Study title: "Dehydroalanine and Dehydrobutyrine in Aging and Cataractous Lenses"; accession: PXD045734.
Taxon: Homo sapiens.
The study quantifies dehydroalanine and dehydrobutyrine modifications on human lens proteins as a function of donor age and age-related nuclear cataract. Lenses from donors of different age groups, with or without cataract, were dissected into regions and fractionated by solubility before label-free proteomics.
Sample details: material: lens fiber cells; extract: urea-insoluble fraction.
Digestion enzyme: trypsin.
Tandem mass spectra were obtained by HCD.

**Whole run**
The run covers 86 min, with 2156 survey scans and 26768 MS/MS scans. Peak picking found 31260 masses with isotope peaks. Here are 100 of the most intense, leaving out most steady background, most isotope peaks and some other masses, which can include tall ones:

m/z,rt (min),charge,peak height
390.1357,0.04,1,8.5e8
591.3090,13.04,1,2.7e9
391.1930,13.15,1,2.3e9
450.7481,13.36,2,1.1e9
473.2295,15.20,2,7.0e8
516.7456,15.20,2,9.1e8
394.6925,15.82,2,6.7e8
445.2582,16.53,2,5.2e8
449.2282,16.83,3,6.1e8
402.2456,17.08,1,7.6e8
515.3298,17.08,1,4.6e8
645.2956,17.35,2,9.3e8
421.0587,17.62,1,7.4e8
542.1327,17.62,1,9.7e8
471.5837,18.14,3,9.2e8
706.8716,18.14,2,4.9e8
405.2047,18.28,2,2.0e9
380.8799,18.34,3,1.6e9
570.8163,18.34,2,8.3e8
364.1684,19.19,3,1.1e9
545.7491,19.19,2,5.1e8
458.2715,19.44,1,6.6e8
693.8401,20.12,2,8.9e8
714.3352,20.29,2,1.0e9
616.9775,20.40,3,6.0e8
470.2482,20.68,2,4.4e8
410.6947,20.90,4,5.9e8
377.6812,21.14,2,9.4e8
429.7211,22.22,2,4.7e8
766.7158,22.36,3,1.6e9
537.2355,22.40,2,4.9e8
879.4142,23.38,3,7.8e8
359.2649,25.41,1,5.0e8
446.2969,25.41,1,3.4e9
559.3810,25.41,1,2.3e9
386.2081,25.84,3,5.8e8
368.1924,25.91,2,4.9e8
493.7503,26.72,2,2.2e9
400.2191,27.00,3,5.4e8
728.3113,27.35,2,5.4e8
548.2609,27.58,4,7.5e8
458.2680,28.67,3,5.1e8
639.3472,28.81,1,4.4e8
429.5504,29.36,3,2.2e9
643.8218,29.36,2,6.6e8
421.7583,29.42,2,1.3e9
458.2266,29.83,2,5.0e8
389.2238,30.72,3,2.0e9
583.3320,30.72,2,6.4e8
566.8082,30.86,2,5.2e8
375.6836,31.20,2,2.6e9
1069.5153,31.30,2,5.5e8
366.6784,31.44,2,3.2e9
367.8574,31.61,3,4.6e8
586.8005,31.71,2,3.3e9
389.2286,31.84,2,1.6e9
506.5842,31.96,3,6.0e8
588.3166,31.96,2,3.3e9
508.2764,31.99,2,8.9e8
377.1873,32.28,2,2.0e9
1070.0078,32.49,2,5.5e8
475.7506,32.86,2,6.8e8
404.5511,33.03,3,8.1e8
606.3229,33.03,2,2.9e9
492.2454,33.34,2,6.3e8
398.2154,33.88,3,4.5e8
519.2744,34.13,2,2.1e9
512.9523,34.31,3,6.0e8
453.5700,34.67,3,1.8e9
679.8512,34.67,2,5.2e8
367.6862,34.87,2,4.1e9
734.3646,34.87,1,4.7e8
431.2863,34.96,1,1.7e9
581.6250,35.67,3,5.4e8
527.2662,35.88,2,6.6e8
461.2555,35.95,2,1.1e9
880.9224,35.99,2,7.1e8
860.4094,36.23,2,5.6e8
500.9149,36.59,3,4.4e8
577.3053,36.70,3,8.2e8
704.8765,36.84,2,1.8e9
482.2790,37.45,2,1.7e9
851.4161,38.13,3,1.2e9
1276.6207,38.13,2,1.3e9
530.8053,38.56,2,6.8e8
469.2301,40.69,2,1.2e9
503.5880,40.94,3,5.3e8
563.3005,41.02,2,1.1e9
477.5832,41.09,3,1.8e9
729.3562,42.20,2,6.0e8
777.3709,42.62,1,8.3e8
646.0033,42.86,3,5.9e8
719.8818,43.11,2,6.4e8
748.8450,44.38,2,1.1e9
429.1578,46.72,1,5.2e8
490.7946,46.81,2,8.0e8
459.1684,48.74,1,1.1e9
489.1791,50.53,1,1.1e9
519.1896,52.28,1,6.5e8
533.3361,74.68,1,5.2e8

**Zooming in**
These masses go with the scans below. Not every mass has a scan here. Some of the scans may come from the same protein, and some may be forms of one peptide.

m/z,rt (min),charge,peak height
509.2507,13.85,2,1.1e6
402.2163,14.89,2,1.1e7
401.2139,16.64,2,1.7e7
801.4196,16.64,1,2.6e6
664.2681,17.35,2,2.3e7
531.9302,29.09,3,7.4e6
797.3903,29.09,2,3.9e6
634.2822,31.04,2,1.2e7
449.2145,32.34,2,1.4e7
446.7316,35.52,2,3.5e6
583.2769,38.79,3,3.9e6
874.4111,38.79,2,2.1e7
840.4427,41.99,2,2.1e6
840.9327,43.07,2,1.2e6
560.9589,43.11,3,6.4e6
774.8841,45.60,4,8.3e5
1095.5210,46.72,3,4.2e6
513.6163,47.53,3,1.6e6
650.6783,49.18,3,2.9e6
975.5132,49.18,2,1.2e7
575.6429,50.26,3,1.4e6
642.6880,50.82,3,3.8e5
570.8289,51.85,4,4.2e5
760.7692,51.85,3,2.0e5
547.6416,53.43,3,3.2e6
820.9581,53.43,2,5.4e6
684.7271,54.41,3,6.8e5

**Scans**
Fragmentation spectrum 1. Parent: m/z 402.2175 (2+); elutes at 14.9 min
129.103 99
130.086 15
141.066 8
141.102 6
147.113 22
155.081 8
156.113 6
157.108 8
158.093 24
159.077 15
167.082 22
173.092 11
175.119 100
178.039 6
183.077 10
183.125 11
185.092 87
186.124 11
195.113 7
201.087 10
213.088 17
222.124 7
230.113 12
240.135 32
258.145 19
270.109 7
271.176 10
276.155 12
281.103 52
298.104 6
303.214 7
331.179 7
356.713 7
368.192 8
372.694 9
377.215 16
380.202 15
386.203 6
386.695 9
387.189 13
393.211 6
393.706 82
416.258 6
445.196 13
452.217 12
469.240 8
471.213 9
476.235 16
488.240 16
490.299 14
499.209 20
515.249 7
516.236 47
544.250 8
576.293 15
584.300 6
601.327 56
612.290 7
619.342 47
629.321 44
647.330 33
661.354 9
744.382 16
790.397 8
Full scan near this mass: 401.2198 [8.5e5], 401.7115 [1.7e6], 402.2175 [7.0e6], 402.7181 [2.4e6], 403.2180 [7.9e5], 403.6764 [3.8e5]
Fragment annotation: 175.119 y1 +R, 416.258 y4 +GAL, 576.293 y5 +C(+57.02), 647.330 y6 +A, 445.196 b4, 516.236 b5 +A, 629.321 b6 +L, 157.108 y1-H2O, 158.093 y1-NH3, 271.176 y2-NH3, 499.209 b5-NH3, 612.290 b6-NH3, 488.240 a5, 601.327 a6, 393.211 p-H2O++, 393.706 p-NH3++
Leading candidate: RAC(+57.02)GALR 99%
Source protein: Splicing regulator ARVCF (ARVCF, O00192)

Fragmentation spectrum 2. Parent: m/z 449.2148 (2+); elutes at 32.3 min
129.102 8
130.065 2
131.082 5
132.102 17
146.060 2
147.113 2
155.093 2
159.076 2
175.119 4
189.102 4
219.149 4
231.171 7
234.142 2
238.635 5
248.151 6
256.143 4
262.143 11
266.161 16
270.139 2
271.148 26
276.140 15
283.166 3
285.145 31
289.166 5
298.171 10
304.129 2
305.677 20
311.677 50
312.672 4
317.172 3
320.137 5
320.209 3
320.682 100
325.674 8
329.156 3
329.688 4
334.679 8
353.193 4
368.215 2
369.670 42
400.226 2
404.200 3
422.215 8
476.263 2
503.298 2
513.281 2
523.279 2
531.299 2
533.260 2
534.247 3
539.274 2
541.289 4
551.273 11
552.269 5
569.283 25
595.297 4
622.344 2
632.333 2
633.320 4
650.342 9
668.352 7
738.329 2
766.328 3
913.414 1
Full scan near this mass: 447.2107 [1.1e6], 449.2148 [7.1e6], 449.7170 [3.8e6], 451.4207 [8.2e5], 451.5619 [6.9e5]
Fragment annotation: 132.102 y1 +I, 231.171 y2 +V, 266.161 b2 +HK, 353.193 b3 +S, 766.328 b6 +S(+79.97)FV, 248.151 b2-H2O, 422.215 b4-H3PO4, 569.283 b5-H3PO4, 285.145 b5-H3PO4++, 668.352 b6-H3PO4, 334.679 b6-H3PO4++, 738.329 a6, 400.226 p-H3PO4++
Leading candidate: HKSS(+79.97)FVI 95%
Source protein: Junctional adhesion molecule C (JAM3, Q9BX67)

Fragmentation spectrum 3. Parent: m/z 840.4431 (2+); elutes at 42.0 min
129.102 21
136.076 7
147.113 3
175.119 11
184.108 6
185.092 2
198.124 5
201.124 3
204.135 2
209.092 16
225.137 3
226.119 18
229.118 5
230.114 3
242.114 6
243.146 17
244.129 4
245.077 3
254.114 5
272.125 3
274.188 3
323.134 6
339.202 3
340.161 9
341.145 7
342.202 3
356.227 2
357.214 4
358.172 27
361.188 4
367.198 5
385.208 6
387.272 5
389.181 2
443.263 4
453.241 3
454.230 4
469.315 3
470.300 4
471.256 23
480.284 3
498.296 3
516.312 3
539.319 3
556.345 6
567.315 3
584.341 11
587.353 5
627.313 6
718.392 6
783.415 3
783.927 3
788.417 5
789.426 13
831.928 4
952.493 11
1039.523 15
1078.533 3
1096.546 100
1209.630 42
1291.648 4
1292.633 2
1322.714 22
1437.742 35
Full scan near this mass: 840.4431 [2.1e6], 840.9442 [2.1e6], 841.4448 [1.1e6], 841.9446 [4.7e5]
Fragment annotation: 175.119 y1 +R, 274.188 y2 +V, 387.272 y3 +L, 516.312 y4 +E, 587.353 y5 +A, 718.392 y6 +M, 789.426 y7 +A, 952.493 y8 +Y, 1039.523 y9 +S, 1096.546 y10 +G, 1209.630 y11 +I, 1322.714 y12 +L, 1437.742 y13 +D, 783.415 y14++ +K, 243.146 b2 +NK, 358.172 b3 +D, 471.256 b4 +L, 584.341 b5 +I, 1078.533 y10-H2O, 225.137 b2-H2O, 226.119 b2-NH3, 340.161 b3-H2O, 341.145 b3-NH3, 453.241 b4-H2O, 454.230 b4-NH3, 567.315 b5-NH3, 443.263 a4, 556.345 a5, 831.928 p-NH3++, 201.124 internal DL-CO, 229.118 internal DL, 244.129 internal KD, 342.202 internal DLI, 357.214 internal KDL, 470.300 internal KDLI, 136.076 imm. Y
Leading candidate: NKDLIGSYAMAELVR 99%
Source protein: Splicing regulator ARVCF (ARVCF, O00192)

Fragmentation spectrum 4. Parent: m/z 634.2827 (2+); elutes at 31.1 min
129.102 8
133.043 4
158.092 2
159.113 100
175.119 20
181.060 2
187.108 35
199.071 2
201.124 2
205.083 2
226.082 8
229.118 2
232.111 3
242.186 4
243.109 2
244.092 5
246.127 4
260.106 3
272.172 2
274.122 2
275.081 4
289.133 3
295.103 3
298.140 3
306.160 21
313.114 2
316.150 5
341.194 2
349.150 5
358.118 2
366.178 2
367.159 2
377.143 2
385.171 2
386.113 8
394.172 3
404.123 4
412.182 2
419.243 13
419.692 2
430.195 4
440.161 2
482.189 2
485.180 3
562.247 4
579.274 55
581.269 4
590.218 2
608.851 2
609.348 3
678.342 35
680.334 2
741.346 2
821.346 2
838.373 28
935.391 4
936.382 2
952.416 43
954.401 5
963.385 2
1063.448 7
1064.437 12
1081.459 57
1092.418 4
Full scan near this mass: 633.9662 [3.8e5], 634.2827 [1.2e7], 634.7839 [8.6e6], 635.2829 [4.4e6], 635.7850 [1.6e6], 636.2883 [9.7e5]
Fragment annotation: 175.119 y1 +R, 306.160 y2 +M, 419.243 y3 +I, 579.274 y4 +C(+57.02), 678.342 y5 +V, 838.373 y6 +C(+57.02), 419.692 y6++, 952.416 y7 +N, 1081.459 y8 +E, 187.108 b2 +SV, 316.150 b3 +E, 430.195 b4 +N, 158.092 y1-NH3, 289.133 y2-NH3, 562.247 y4-NH3, 821.346 y6-NH3, 935.391 y7-NH3, 1063.448 y8-H2O, 1064.437 y8-NH3, 298.140 b3-H2O, 412.182 b4-H2O, 159.113 a2, 201.124 internal VE-CO, 226.082 internal EN-H2O, 229.118 internal VE, 232.111 internal C(+57.02)V-CO, 244.092 internal EN, 246.127 internal C(+57.02)I-CO, 260.106 internal C(+57.02)V, 274.122 internal C(+57.02)I, 275.081 internal NC(+57.02), 386.113 internal ENC(+57.02)-H2O, 404.123 internal ENC(+57.02), 133.043 imm. C(cam)
Leading candidate: SVENC(+57.02)VC(+57.02)IMR 99%
Source protein: Splicing regulator ARVCF (ARVCF, O00192)

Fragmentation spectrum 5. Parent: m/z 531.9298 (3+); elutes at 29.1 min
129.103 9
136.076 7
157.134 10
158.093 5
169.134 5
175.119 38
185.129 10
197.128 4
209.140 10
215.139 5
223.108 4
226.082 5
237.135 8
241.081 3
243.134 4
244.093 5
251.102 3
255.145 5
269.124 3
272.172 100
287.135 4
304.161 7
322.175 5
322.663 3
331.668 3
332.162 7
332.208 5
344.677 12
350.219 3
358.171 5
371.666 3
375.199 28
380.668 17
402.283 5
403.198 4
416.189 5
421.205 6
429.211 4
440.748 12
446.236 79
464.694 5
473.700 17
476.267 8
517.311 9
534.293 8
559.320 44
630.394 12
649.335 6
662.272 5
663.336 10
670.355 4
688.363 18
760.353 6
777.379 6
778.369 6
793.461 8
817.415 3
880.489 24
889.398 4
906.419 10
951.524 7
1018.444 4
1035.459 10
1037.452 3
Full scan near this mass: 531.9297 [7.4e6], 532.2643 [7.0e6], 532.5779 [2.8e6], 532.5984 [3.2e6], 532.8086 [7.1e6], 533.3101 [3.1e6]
Fragment annotation: 175.119 y1 +R, 304.161 y2 +E, 375.199 y3 +A, 446.236 y4 +A, 559.320 y5 +I, 688.363 y6 +E, 421.205 b3 +KYE, 534.293 b4 +L, 663.336 b5 +E, 777.379 b6 +N, 906.419 b7 +E, 1035.459 b8 +E, 158.093 y1-NH3, 287.135 y2-NH3, 358.171 y3-NH3, 429.211 y4-NH3, 670.355 y6-H2O, 403.198 b3-H2O, 760.353 b6-NH3, 889.398 b7-NH3, 1018.444 b8-NH3, 157.134 internal IA-CO, 185.129 internal IA, 215.139 internal EL-CO, 226.082 internal EN-H2O, 243.134 internal EL, 244.093 internal EN, 136.076 imm. Y
Leading candidate: KYELENEEIAAER 99%
Source protein: Lengsin (LGSN, Q5TDP6)

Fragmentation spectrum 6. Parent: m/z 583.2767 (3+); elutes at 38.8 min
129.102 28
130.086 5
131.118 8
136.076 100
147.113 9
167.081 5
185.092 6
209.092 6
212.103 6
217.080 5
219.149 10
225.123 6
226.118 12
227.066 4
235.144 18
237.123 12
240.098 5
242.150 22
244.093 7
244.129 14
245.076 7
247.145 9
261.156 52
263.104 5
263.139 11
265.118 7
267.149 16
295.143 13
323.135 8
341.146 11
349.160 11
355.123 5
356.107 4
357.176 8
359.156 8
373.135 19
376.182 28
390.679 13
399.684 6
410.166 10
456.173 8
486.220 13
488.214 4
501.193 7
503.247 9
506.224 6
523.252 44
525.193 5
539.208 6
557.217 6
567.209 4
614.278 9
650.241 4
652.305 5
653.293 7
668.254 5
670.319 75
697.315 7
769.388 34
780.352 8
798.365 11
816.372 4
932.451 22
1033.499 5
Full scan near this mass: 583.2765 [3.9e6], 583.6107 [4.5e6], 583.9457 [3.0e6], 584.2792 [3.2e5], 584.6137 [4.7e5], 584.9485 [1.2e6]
Fragment annotation: 147.113 y1 +K, 261.156 y2 +N, 376.182 y3 +D, 523.252 y4 +F, 670.319 y5 +F, 769.388 y6 +V, 932.451 y7 +Y, 1033.499 y8 +T, 242.150 b2 +IQ, 357.176 b3 +D, 486.220 b4 +E, 614.278 b5 +Q, 816.372 b7 +TT, 129.102 y1-H2O, 130.086 y1-NH3, 244.129 y2-NH3, 359.156 y3-NH3, 506.224 y4-NH3, 652.305 y5-H2O, 653.293 y5-NH3, 225.123 b2-NH3, 697.315 b6-H2O, 798.365 b7-H2O, 217.080 internal DE-CO, 219.149 internal VF-CO, 227.066 internal DE-H2O, 235.144 internal YV-CO, 237.123 internal TY-CO, 244.093 internal QD, 245.076 internal DE, 247.145 internal VF, 263.104 internal FD, 263.139 internal YV, 265.118 internal TY, 267.149 internal FF-CO, 295.143 internal FF, 355.123 internal QDE-H2O, 373.135 internal QDE, 501.193 internal QDEQ, 136.076 imm. Y
Leading candidate: IQDEQTTYVFFDNK 99%
Source protein: Junctional adhesion molecule C (JAM3, Q9BX67)

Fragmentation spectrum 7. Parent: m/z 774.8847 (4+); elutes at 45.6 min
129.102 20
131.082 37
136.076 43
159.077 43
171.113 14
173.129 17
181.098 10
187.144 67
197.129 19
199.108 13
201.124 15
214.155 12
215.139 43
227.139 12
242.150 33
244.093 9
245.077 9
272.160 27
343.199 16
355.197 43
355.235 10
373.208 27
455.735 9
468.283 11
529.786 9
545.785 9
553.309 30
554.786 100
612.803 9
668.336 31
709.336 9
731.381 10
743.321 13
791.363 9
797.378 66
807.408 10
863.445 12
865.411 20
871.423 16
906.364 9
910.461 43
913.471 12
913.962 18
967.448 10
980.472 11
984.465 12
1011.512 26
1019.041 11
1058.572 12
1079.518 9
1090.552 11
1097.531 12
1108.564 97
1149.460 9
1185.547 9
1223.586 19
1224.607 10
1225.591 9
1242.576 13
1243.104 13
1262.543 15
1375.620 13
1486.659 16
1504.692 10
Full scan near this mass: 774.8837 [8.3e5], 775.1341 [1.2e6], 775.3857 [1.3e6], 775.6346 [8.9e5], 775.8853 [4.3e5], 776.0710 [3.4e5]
Fragment annotation: 553.309 y4, 668.336 y5 +D, 797.378 y6 +E, 910.461 y7 +I, 455.735 y7++, 1011.512 y8 +T, 1108.564 y9 +P, 554.786 y9++, 1223.586 y10 +D, 1185.547 y19++, 159.077 b2 +SA, 272.160 b3 +L, 373.208 b4 +T, 129.102 y1-H2O, 1090.552 y9-H2O, 545.785 y9-H2O++, 355.197 b4-H2O, 468.283 b5-H2O, 131.082 a2, 171.113 internal PT-CO, 181.098 internal PT-H2O, 187.144 internal LT-CO, 197.129 internal LT-H2O, 199.108 internal PT, 214.155 internal IQ-CO, 215.139 internal LT, 242.150 internal IQ, 244.093 internal QN(+0.98), 245.077 internal DE, 343.199 internal TIQ, 355.235 internal IQL, 136.076 imm. Y
Leading candidate: SALTIQLIQN(+0.98)HFVDEYDPTIEDSYRK 50%; or SALTIQLIQ(+0.98)NHFVDEYDPTIEDSYRK 30%
These differ only in where the modification sits.
Source protein: GTPase KRas (KRAS, P01116) (or a close relative), if the peptide is right

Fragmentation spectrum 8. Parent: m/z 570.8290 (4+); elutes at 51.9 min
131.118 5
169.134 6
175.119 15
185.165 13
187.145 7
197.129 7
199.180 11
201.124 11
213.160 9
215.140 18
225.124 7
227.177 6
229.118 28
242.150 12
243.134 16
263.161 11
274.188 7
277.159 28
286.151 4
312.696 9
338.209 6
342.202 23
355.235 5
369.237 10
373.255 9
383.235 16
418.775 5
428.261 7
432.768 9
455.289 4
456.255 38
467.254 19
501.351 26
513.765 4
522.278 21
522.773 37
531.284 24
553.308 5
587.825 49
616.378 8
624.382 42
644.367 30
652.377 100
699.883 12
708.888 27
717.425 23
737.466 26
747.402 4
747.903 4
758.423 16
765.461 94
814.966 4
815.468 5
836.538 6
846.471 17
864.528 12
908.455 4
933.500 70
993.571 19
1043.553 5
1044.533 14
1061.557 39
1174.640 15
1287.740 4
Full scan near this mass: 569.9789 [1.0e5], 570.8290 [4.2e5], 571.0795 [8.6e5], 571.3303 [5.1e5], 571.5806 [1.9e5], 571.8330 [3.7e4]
Fragment annotation: 175.119 y1 +R, 274.188 y2 +V, 373.255 y3 +V, 501.351 y4 +K, 616.378 y5 +D, 717.425 y6 +T, 846.471 y7 +E, 933.500 y8 +S, 467.254 y8++, 1061.557 y9 +Q, 531.284 y9++, 1174.640 y10 +L, 587.825 y10++, 644.367 y11++ +L, 708.888 y12++ +E, 758.423 y13++ +V, 814.966 y14++ +L, 286.151 b2 +ER, 456.255 b4 +GL, 553.308 b5 +P, 277.159 b5++, 652.377 b6 +V, 765.461 b7 +L, 383.235 b7++, 864.528 b8 +V, 432.768 b8++, 993.571 b9 +E, 1043.553 y9-H2O, 1044.533 y9-NH3, 522.278 y9-H2O++, 522.773 y9-NH3++, 699.883 y12-H2O++, 428.261 a4, 624.382 a6, 737.466 a7, 836.538 a8, 169.134 internal PV-CO, 185.165 internal VL-CO, 197.129 internal PV, 199.180 internal LL-CO, 201.124 internal VE-CO, 213.160 internal VL, 215.140 internal EL-CO, 225.124 internal EL-H2O, 227.177 internal LL, 229.118 internal VE, 242.150 internal LQ, 243.134 internal EL, 342.202 internal LVE, 355.235 internal LLQ, 455.289 internal LVEL, 815.468 y14++ 13C
Leading candidate: ERGLPVLVELLQSETDKVVR 98%
Source protein: Splicing regulator ARVCF (ARVCF, O00192)

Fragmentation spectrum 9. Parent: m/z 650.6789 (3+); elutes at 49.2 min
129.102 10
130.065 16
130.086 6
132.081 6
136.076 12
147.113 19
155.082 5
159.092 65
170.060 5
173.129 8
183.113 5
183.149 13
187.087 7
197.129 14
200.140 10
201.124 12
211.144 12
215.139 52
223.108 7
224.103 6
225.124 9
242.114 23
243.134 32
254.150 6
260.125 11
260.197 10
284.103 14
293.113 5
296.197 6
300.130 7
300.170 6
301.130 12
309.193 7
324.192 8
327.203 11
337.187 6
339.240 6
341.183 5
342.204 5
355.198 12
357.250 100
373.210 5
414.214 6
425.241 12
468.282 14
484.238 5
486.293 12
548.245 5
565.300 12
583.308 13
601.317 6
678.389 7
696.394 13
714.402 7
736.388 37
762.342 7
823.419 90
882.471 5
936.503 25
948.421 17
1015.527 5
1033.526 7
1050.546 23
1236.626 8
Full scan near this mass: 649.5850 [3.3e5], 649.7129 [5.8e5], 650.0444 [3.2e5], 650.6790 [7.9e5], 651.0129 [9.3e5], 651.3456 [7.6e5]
Fragment annotation: 147.113 y1 +K, 260.197 y2 +L, 357.250 y3 +P, 486.293 y4 +E, 736.388 y6 +SY, 823.419 y7 +S, 936.503 y8 +L, 1050.546 y9 +N, 1236.626 y10 +W, 243.134 b2 +EL, 342.204 b3 +V, 601.317 b6 +TGT, 714.402 b7 +L, 129.102 y1-H2O, 130.086 y1-NH3, 339.240 y3-H2O, 468.282 y4-H2O, 1033.526 y9-NH3, 225.124 b2-H2O, 324.192 b3-H2O, 425.241 b4-H2O, 583.308 b6-H2O, 696.394 b7-H2O, 882.471 b8-H2O, 215.139 a2, 173.129 internal VT-CO, 183.113 internal VT-H2O, 183.149 internal PL-CO, 201.124 internal VT, 211.144 internal PL, 242.114 internal TGT-H2O, 260.125 internal TGT, 293.113 internal YE, 300.170 internal LW, 301.130 internal WN, 373.210 internal TGTL, 414.214 internal LWN, 136.076 imm. Y, 159.092 imm. W
Leading candidate: ELVTGTLWNLSSYEPLK 99%
Source protein: Splicing regulator ARVCF (ARVCF, O00192)

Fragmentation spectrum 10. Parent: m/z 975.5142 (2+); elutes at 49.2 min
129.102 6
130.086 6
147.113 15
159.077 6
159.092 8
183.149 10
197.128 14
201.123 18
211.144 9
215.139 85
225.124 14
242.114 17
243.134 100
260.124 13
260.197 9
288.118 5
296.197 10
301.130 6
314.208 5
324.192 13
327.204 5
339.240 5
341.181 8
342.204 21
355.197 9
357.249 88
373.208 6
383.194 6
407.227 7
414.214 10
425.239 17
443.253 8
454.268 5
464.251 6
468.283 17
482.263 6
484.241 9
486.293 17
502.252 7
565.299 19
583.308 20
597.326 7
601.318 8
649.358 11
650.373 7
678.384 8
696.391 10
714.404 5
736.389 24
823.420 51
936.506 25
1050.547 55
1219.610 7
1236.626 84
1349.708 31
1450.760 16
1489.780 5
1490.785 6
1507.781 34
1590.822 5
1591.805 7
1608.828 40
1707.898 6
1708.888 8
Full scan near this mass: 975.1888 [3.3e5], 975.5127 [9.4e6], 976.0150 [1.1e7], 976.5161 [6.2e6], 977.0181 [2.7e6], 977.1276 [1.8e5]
The same neutral mass as scan 9, at another charge and at about the same time. Shared peaks include scan 9's y2, y3, y4, y6, y7, y8, y9 and y10.
Fragment annotation: 147.113 y1 +K, 260.197 y2 +L, 357.249 y3 +P, 486.293 y4 +E, 649.358 y5 +Y, 736.389 y6 +S, 823.420 y7 +S, 936.506 y8 +L, 1050.547 y9 +N, 1236.626 y10 +W, 1349.708 y11 +L, 1450.760 y12 +T, 1507.781 y13 +G, 1608.828 y14 +T, 1707.898 y15 +V, 243.134 b2 +EL, 342.204 b3 +V, 443.253 b4 +T, 601.318 b6 +GT, 714.404 b7 +L, 129.102 y1-H2O, 130.086 y1-NH3, 339.240 y3-H2O, 468.283 y4-H2O, 1219.610 y10-NH3, 1489.780 y13-H2O, 1590.822 y14-H2O, 1591.805 y14-NH3, 225.124 b2-H2O, 324.192 b3-H2O, 425.239 b4-H2O, 482.263 b5-H2O, 583.308 b6-H2O, 696.391 b7-H2O, 215.139 a2, 314.208 a3, 159.077 internal TG, 183.149 internal PL-CO, 201.123 internal VT, 211.144 internal PL, 242.114 internal TGT-H2O, 260.124 internal TGT, 301.130 internal WN, 373.208 internal TGTL, 414.214 internal LWN, 159.092 imm. W, 1490.785 y13-H2O 13C, 1708.888 y15 13C
Leading candidate: ELVTGTLWNLSSYEPLK 99%
Source protein: Splicing regulator ARVCF (ARVCF, O00192)

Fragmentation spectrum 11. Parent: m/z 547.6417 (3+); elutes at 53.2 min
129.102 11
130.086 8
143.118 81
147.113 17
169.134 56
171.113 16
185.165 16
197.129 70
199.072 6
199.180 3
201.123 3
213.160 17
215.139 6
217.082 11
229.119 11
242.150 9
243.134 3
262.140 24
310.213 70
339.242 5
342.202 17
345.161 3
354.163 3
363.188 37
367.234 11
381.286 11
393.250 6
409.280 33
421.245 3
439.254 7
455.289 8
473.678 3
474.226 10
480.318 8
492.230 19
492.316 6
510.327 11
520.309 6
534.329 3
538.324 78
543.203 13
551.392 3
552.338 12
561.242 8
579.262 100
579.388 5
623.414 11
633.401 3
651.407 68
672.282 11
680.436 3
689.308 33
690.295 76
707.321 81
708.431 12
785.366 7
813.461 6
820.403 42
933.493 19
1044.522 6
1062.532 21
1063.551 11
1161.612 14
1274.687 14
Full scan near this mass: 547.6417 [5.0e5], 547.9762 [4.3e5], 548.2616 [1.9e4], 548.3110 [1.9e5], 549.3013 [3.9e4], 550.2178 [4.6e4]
Fragment annotation: 147.113 y1 +K, 262.140 y2 +D, 363.188 y3 +T, 492.230 y4 +E, 579.262 y5 +S, 707.321 y6 +Q, 354.163 y6++, 820.403 y7 +L, 933.493 y8 +L, 1062.532 y9 +E, 1274.687 y11 +LV, 171.113 b2 +GL, 367.234 b4 +PV, 480.318 b5 +L, 579.388 b6 +V, 708.431 b7 +E, 129.102 y1-H2O, 130.086 y1-NH3, 689.308 y6-H2O, 690.295 y6-NH3, 345.161 y6-H2O++, 1044.522 y9-H2O, 143.118 a2, 339.242 a4, 551.392 a6, 680.436 a7, 169.134 internal PV-CO, 185.165 internal VL-CO, 197.129 internal PV, 199.072 internal SE-H2O, 201.123 internal VE-CO, 213.160 internal VL, 215.139 internal EL-CO, 217.082 internal SE, 229.119 internal VE, 242.150 internal LQ, 243.134 internal EL, 310.213 internal LPV, 342.202 internal LVE, 409.280 internal PVLV, 455.289 internal LVEL, 538.324 internal PVLVE, 651.407 internal PVLVEL
Leading candidate: GLPVLVELLQSETDK 99%
Source protein: Splicing regulator ARVCF (ARVCF, O00192)

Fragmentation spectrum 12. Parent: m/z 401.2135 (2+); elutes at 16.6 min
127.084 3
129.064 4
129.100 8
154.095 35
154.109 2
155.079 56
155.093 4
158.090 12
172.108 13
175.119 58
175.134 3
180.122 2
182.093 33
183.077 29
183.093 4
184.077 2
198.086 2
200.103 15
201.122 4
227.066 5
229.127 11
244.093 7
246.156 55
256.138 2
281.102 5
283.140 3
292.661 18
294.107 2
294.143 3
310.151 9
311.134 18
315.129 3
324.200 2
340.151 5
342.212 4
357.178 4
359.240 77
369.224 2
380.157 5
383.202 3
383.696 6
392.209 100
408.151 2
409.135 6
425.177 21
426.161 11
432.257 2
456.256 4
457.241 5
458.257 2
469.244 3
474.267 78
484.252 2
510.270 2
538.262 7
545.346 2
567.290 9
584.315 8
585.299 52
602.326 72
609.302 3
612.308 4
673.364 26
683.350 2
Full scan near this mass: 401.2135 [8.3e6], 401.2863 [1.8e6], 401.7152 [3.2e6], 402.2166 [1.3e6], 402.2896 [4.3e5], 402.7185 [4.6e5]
Fragment annotation: 175.119 y1 +R, 246.156 y2 +A, 359.240 y3 +L, 474.267 y4 +D, 602.326 y5 +Q, 673.364 y6 +A, 200.103 b2 +QA, 158.090 y1-NH3, 229.127 y2-NH3, 342.212 y3-NH3, 456.256 y4-H2O, 457.241 y4-NH3, 584.315 y5-H2O, 585.299 y5-NH3, 292.661 y5-H2O++, 182.093 b2-H2O, 183.077 b2-NH3, 310.151 b3-H2O, 311.134 b3-NH3, 425.177 b4-H2O, 426.161 b4-NH3, 538.262 b5-H2O, 609.302 b6-H2O, 172.108 a2, 392.209 p-H2O++, 244.093 internal QD, 315.129 internal AQD, 357.178 internal QDL
Leading candidate: QAQDLAR 99%
Source protein: GTPase KRas (KRAS, P01116) (or a close relative)

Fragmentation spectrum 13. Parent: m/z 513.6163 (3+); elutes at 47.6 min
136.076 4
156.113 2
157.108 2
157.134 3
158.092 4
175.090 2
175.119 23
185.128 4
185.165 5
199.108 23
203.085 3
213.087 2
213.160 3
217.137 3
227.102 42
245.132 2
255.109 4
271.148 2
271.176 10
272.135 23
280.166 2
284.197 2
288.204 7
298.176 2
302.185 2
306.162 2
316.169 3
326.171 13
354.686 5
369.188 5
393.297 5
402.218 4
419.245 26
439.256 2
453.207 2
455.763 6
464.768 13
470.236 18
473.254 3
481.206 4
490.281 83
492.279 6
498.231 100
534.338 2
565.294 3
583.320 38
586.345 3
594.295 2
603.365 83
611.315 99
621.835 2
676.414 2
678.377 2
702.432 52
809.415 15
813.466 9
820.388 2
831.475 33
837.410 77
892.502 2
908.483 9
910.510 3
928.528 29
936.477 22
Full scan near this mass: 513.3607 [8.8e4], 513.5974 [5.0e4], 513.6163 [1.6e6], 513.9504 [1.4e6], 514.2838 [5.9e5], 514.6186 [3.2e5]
Fragment annotation: 175.119 y1 +R, 288.204 y2 +L, 419.245 y3 +M, 490.281 y4 +A, 603.365 y5 +L, 302.185 y5++, 702.432 y6 +V, 831.475 y7 +E, 928.528 y8 +P, 464.768 y8++, 272.135 b2 +RD, 369.188 b3 +P, 498.231 b4 +E, 611.315 b5 +L, 306.162 b5++, 354.686 b6++ +P, 837.410 b7 +E, 936.477 b8 +V, 157.108 y1-H2O, 158.092 y1-NH3, 271.176 y2-NH3, 402.218 y3-NH3, 473.254 y4-NH3, 813.466 y7-H2O, 910.510 y8-H2O, 455.763 y8-H2O++, 255.109 b2-NH3, 481.206 b4-NH3, 820.388 b7-NH3, 470.236 a4, 583.320 a5, 809.415 a7, 908.483 a8, 157.134 internal LA-CO, 175.090 internal AM-CO, 185.128 internal LA, 185.165 internal VL-CO, 199.108 internal PE-CO, 203.085 internal AM, 213.087 internal DP, 213.160 internal VL, 217.137 internal ML-CO, 227.102 internal PE, 245.132 internal ML, 284.197 internal VLA, 316.169 internal LAM, 326.171 internal PEV, 439.256 internal LPEV
Leading candidate: RDPELPEVLAMLR 99%
Source protein: Splicing regulator ARVCF (ARVCF, O00192)

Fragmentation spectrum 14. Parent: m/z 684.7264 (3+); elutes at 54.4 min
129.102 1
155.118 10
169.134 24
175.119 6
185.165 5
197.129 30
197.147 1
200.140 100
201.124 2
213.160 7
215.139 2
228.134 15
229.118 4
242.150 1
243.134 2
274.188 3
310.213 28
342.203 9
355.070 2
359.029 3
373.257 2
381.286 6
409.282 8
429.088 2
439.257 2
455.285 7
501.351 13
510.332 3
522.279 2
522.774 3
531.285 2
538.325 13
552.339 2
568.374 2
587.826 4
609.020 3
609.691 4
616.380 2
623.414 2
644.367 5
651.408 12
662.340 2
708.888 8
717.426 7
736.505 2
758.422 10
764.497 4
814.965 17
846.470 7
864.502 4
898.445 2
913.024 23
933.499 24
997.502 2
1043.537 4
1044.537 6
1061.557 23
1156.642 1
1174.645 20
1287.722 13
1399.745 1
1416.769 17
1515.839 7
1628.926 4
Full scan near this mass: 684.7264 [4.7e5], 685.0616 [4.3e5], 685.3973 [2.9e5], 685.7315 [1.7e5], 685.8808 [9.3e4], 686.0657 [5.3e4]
Against scan 8, the neutral mass is about 228.13 Da lighter. The peaks in common include scan 8's y9, y9++, y10, y10++, y11++, y12++, y13++ and y14++.
Fragment annotation: 175.119 y1 +R, 274.188 y2 +V, 373.257 y3 +V, 501.351 y4 +K, 616.380 y5 +D, 717.426 y6 +T, 846.470 y7 +E, 933.499 y8 +S, 1061.557 y9 +Q, 531.285 y9++, 1174.645 y10 +L, 587.826 y10++, 1287.722 y11 +L, 644.367 y11++, 1416.769 y12 +E, 708.888 y12++, 1515.839 y13 +V, 758.422 y13++, 1628.926 y14 +L, 814.965 y14++, 864.502 y15++ +V, 913.024 y16++ +P, 609.020 y16+++, 228.134 b2 +(+57.02)-GL, 1044.537 y9-NH3, 522.279 y9-H2O++, 522.774 y9-NH3++, 1156.642 y10-H2O, 1399.745 y12-NH3, 200.140 a2, 169.134 internal PV-CO, 185.165 internal VL-CO, 197.129 internal PV, 201.124 internal VE-CO, 213.160 internal VL, 215.139 internal EL-CO, 229.118 internal VE, 242.150 internal LQ, 243.134 internal EL, 310.213 internal LPV, 342.203 internal LVE, 409.282 internal PVLV, 455.285 internal LVEL, 538.325 internal PVLVE, 651.408 internal PVLVEL
Leading candidate: (+57.02)-GLPVLVELLQSETDKVVR 60%
Source protein: Splicing regulator ARVCF (ARVCF, O00192), if the peptide is right

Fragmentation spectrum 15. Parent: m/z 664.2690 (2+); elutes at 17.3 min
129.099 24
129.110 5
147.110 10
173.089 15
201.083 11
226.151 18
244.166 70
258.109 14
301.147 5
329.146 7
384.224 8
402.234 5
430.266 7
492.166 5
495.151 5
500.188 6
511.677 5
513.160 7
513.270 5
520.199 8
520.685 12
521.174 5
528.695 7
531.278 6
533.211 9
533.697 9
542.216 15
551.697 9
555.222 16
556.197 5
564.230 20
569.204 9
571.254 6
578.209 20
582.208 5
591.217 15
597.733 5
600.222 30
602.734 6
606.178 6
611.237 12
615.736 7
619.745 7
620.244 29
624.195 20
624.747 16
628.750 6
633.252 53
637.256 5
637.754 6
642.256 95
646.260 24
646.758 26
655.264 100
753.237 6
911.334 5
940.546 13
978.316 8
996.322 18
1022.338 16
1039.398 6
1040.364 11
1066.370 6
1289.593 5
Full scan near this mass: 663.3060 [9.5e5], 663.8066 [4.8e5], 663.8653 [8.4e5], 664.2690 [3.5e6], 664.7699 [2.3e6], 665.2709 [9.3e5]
Fragment annotation: -
Leading candidate: not identified

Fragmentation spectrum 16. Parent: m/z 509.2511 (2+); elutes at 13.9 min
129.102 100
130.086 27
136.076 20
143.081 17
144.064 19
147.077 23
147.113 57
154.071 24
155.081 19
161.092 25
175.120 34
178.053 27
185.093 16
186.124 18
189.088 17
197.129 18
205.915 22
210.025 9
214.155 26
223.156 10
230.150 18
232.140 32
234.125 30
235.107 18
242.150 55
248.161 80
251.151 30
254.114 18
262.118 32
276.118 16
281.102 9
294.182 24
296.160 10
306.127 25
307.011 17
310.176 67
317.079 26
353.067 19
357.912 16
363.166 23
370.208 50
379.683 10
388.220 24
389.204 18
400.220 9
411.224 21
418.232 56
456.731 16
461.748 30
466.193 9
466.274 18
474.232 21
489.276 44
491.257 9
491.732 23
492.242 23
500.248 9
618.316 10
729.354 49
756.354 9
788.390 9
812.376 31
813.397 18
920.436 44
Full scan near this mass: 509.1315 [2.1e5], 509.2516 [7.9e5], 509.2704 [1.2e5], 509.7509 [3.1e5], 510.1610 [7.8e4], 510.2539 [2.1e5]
Fragment annotation: -
Leading candidate: unidentified

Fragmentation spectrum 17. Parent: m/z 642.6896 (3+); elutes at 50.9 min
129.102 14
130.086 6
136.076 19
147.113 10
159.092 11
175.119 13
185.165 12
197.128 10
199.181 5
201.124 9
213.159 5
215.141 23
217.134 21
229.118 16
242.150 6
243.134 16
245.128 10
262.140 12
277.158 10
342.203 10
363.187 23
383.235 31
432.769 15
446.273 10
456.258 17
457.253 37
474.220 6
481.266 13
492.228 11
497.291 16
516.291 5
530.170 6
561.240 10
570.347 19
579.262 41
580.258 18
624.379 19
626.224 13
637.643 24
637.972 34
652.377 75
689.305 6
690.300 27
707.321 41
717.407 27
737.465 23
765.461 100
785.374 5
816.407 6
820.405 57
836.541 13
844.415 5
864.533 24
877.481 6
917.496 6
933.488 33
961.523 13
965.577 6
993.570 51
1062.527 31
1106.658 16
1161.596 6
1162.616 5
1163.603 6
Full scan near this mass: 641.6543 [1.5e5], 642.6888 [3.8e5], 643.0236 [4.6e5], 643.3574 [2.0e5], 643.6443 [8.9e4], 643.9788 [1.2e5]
Compared with scan 11, this peptide measures about 285.14 Da heavier. Shared peaks include scan 11's y2, y3, y4, y5, y6, y7, y8 and y9. Shifted by that mass: that scan's b2 to 456.258 (b4 here), b4 to 652.377 (b6 here), b5 to 765.461 (b7 here), b6 to 864.533 (b8 here), b7 to 993.570 (b9 here).
Fragment annotation: 147.113 y1 +K, 262.140 y2 +D, 363.187 y3 +T, 492.228 y4 +E, 579.262 y5 +S, 707.321 y6 +Q, 820.405 y7 +L, 933.488 y8 +L, 1062.527 y9 +E, 1161.596 y10 +V, 456.258 b4, 277.158 b5++ +P, 652.377 b6 +V, 765.461 b7 +L, 383.235 b7++, 864.533 b8 +V, 432.769 b8++, 993.570 b9 +E, 497.291 b9++, 1106.658 b10 +L, 129.102 y1-H2O, 130.086 y1-NH3, 474.220 y4-H2O, 689.305 y6-H2O, 690.300 y6-NH3, 624.379 a6, 737.465 a7, 836.541 a8, 965.577 a9, 185.165 internal VL-CO, 197.128 internal PV, 201.124 internal VE-CO, 213.159 internal VL, 215.141 internal EL-CO, 229.118 internal VE, 242.150 internal LQ, 243.134 internal EL, 342.203 internal LVE
Leading candidate: ERGLPVLVELLQSETDK 99%
Source protein: Splicing regulator ARVCF (ARVCF, O00192)

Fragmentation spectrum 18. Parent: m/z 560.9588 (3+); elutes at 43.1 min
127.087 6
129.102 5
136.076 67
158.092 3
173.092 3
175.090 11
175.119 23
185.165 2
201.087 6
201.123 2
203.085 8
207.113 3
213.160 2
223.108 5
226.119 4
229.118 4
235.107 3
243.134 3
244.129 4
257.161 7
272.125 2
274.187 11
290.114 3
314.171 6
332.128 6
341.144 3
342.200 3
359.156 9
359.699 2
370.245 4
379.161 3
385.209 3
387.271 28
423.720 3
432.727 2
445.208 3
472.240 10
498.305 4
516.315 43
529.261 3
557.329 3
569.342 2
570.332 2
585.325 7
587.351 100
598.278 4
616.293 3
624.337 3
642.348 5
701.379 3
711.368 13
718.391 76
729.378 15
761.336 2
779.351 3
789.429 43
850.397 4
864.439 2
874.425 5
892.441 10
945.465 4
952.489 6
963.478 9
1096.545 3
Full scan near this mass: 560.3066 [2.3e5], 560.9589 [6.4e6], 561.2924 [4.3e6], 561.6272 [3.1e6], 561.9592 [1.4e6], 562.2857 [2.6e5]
Relative to scan 3, this peptide measures about 0.98 Da heavier. The peaks in common include scan 3's y2, y3, y4, y5, y6, y7, y8 and y10. Shifted by that mass: that scan's b2 to 244.129, b3 to 359.156, b4 to 472.240, b5 to 585.325.
Fragment annotation: 175.119 y1 +R, 274.187 y2 +V, 387.271 y3 +L, 516.315 y4 +E, 587.351 y5 +A, 718.391 y6 +M, 359.699 y6++, 789.429 y7 +A, 952.489 y8 +Y, 1096.545 y10 +GS, 244.129 b2 +N(+0.98)K, 359.156 b3 +D, 472.240 b4 +L, 585.325 b5 +I, 642.348 b6 +G, 729.378 b7 +S, 892.441 b8 +Y, 963.478 b9 +A, 158.092 y1-NH3, 257.161 y2-NH3, 370.245 y3-NH3, 498.305 y4-H2O, 569.342 y5-H2O, 226.119 b2-H2O, 341.144 b3-H2O, 624.337 b6-H2O, 711.368 b7-H2O, 874.425 b8-H2O, 945.465 b9-H2O, 557.329 a5, 701.379 a7, 173.092 internal AE-CO, 175.090 internal AM-CO, 185.165 internal LV-CO, 201.087 internal AE, 201.123 internal DL-CO, 203.085 internal AM, 207.113 internal YA-CO, 213.160 internal LV, 229.118 internal DL, 235.107 internal YA, 243.134 internal EL, 314.171 internal AEL, 332.128 internal MAE, 342.200 internal DLI, 379.161 internal GSYA, 136.076 imm. Y
Leading candidate: N(+0.98)KDLIGSYAMAELVR 99%
Source protein: Splicing regulator ARVCF (ARVCF, O00192)

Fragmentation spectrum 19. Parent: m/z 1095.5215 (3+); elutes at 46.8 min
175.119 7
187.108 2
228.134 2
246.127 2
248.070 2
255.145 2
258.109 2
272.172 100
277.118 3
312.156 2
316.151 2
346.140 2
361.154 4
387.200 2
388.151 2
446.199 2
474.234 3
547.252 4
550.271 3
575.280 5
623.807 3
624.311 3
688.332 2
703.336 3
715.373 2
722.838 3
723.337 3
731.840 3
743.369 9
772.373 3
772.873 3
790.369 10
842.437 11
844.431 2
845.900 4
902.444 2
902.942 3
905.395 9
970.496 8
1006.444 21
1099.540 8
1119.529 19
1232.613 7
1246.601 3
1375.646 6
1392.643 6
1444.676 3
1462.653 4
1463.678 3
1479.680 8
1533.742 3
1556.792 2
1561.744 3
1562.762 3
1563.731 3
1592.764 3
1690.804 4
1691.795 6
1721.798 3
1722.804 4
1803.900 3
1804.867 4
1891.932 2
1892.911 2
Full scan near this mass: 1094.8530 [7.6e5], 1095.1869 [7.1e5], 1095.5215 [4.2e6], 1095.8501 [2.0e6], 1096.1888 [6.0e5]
Fragment annotation: 175.119 y1 +R, 272.172 y2 +P, 387.200 y3 +D, 474.234 y4 +S, 575.280 y5 +T, 703.336 y6 +Q, 790.369 y7 +S, 905.395 y8 +D, 1006.444 y9 +T, 1119.529 y10 +I, 1232.613 y11 +I, 1392.643 y12 +C(+57.02), 1479.680 y13 +S, 1592.764 y14 +L, 1721.798 y15 +E, 446.199 b4, 547.252 b5 +T, 743.369 b7 +PV, 842.437 b8 +V, 970.496 b9 +Q, 1099.540 b10 +E, 550.271 b10++, 1246.601 b11 +F, 623.807 b11++, 1375.646 b12 +E, 688.332 b12++, 731.840 b13++ +S, 1561.744 b14 +V, 1690.804 b15 +E, 845.900 b15++, 1803.900 b16 +L, 902.444 b16++, 255.145 y2-NH3, 1444.676 b13-H2O, 722.838 b13-H2O++, 723.337 b13-NH3++, 772.873 b14-NH3++, 715.373 a7, 187.108 internal SV, 228.134 internal VQ, 248.070 internal SC(+57.02), 258.109 internal QE, 277.118 internal EF, 316.151 internal ESV, 361.154 internal LSC(+57.02), 624.311 b11++ 13C, 902.942 b16++ 13C, 1691.795 b15 13C, 1722.804 y15 13C
Leading candidate: SSN(+0.98)RTPVVQEFESVELSC(+57.02)IITDSQTSDPR selected as M+2 90%
Source protein: Junctional adhesion molecule C (JAM3, Q9BX67)

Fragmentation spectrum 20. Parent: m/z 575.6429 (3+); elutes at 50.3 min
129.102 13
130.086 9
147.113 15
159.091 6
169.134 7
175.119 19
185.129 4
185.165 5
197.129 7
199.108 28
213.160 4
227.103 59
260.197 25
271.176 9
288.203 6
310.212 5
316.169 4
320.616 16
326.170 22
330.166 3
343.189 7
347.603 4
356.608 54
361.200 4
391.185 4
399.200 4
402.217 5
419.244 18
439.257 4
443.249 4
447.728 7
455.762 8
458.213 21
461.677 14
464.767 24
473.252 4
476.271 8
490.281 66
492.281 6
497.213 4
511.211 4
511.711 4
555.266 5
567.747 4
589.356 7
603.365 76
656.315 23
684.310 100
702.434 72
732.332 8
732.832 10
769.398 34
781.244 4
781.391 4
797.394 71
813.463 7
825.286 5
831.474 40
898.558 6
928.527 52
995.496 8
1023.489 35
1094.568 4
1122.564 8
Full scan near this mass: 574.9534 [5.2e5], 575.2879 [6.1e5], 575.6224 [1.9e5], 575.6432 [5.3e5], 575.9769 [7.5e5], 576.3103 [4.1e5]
Relative to scan 13, the neutral mass is about 186.08 Da heavier. Recurring here: that scan's y2, y3, y4, y5, y6, y7, y8 and y8++. Shifted by that mass, divided by the ion's charge: scan 13's b2 to 458.213 (b3 here), b3 to 555.266 (b4 here), b4 to 684.310 (b5 here), b5 to 797.394 (b6 here), b5++ to 399.200 (b6++ here).
Fragment annotation: 175.119 y1 +R, 288.203 y2 +L, 419.244 y3 +M, 490.281 y4 +A, 603.365 y5 +L, 702.434 y6 +V, 831.474 y7 +E, 928.527 y8 +P, 464.767 y8++, 343.189 b2 +WR, 458.213 b3 +D, 555.266 b4 +P, 684.310 b5 +E, 797.394 b6 +L, 399.200 b6++, 447.728 b7++ +P, 1023.489 b8 +E, 1122.564 b9 +V, 271.176 y2-NH3, 402.217 y3-NH3, 473.252 y4-NH3, 813.463 y7-H2O, 455.762 y8-H2O++, 656.315 a5, 769.398 a6, 995.496 a8, 1094.568 a9, 185.129 internal LA, 185.165 internal VL-CO, 199.108 internal PE-CO, 213.160 internal VL, 227.103 internal PE, 316.169 internal LAM, 326.170 internal PEV, 439.257 internal LPEV, 159.091 imm. W
Leading candidate: WRDPELPEVLAMLR 99%
Source protein: Splicing regulator ARVCF (ARVCF, O00192)

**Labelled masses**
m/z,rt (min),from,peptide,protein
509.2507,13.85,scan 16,unlabelled,-
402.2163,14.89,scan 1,RAC(+57.02)GALR,ARVCF
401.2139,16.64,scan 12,QAQDLAR,KRAS (or a close relative)
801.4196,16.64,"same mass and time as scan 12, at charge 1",QAQDLAR,KRAS (or a close relative)
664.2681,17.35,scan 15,unlabelled,-
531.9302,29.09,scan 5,KYELENEEIAAER,LGSN
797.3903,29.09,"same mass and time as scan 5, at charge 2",KYELENEEIAAER,LGSN
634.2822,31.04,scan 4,SVENC(+57.02)VC(+57.02)IMR,ARVCF
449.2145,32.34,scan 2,HKSS(+79.97)FVI,JAM3
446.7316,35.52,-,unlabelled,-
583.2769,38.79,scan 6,IQDEQTTYVFFDNK,JAM3
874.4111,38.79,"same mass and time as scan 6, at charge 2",IQDEQTTYVFFDNK,JAM3
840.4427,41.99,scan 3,NKDLIGSYAMAELVR,ARVCF
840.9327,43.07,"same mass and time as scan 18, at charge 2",N(+0.98)KDLIGSYAMAELVR,ARVCF
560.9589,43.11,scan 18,N(+0.98)KDLIGSYAMAELVR,ARVCF
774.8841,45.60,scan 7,SALTIQLIQN(+0.98)HFVDEYDPTIEDSYRK (uncertain),"KRAS (or a close relative), if the peptide is right"
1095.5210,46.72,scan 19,SSN(+0.98)RTPVVQEFESVELSC(+57.02)IITDSQTSDPR selected as M+2,JAM3
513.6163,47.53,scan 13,RDPELPEVLAMLR,ARVCF
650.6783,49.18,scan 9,ELVTGTLWNLSSYEPLK,ARVCF
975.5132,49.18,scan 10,ELVTGTLWNLSSYEPLK,ARVCF
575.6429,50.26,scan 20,WRDPELPEVLAMLR,ARVCF
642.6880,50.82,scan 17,ERGLPVLVELLQSETDK,ARVCF
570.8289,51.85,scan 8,ERGLPVLVELLQSETDKVVR,ARVCF
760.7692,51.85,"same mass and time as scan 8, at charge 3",ERGLPVLVELLQSETDKVVR,ARVCF
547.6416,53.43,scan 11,GLPVLVELLQSETDK,ARVCF
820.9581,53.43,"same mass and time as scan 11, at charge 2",GLPVLVELLQSETDK,ARVCF
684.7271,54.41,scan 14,(+57.02)-GLPVLVELLQSETDKVVR (uncertain),"ARVCF, if the peptide is right"

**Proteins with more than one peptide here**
- Scans 1, 3, 4, 8, 9, 10, 11, 13, 17, 18 and 20: 9 peptides of Splicing regulator ARVCF (ARVCF, O00192). These scans cover residues 355-368, 419-425, 462-478, 567-576, 708-727 and 742-756 of its 962 residues. Scan 14 may belong here too.
- Scans 2, 6 and 19: 3 peptides of Junctional adhesion molecule C (JAM3, Q9BX67). These scans cover residues 36-64, 70-83 and 304-310 of its 310 residues.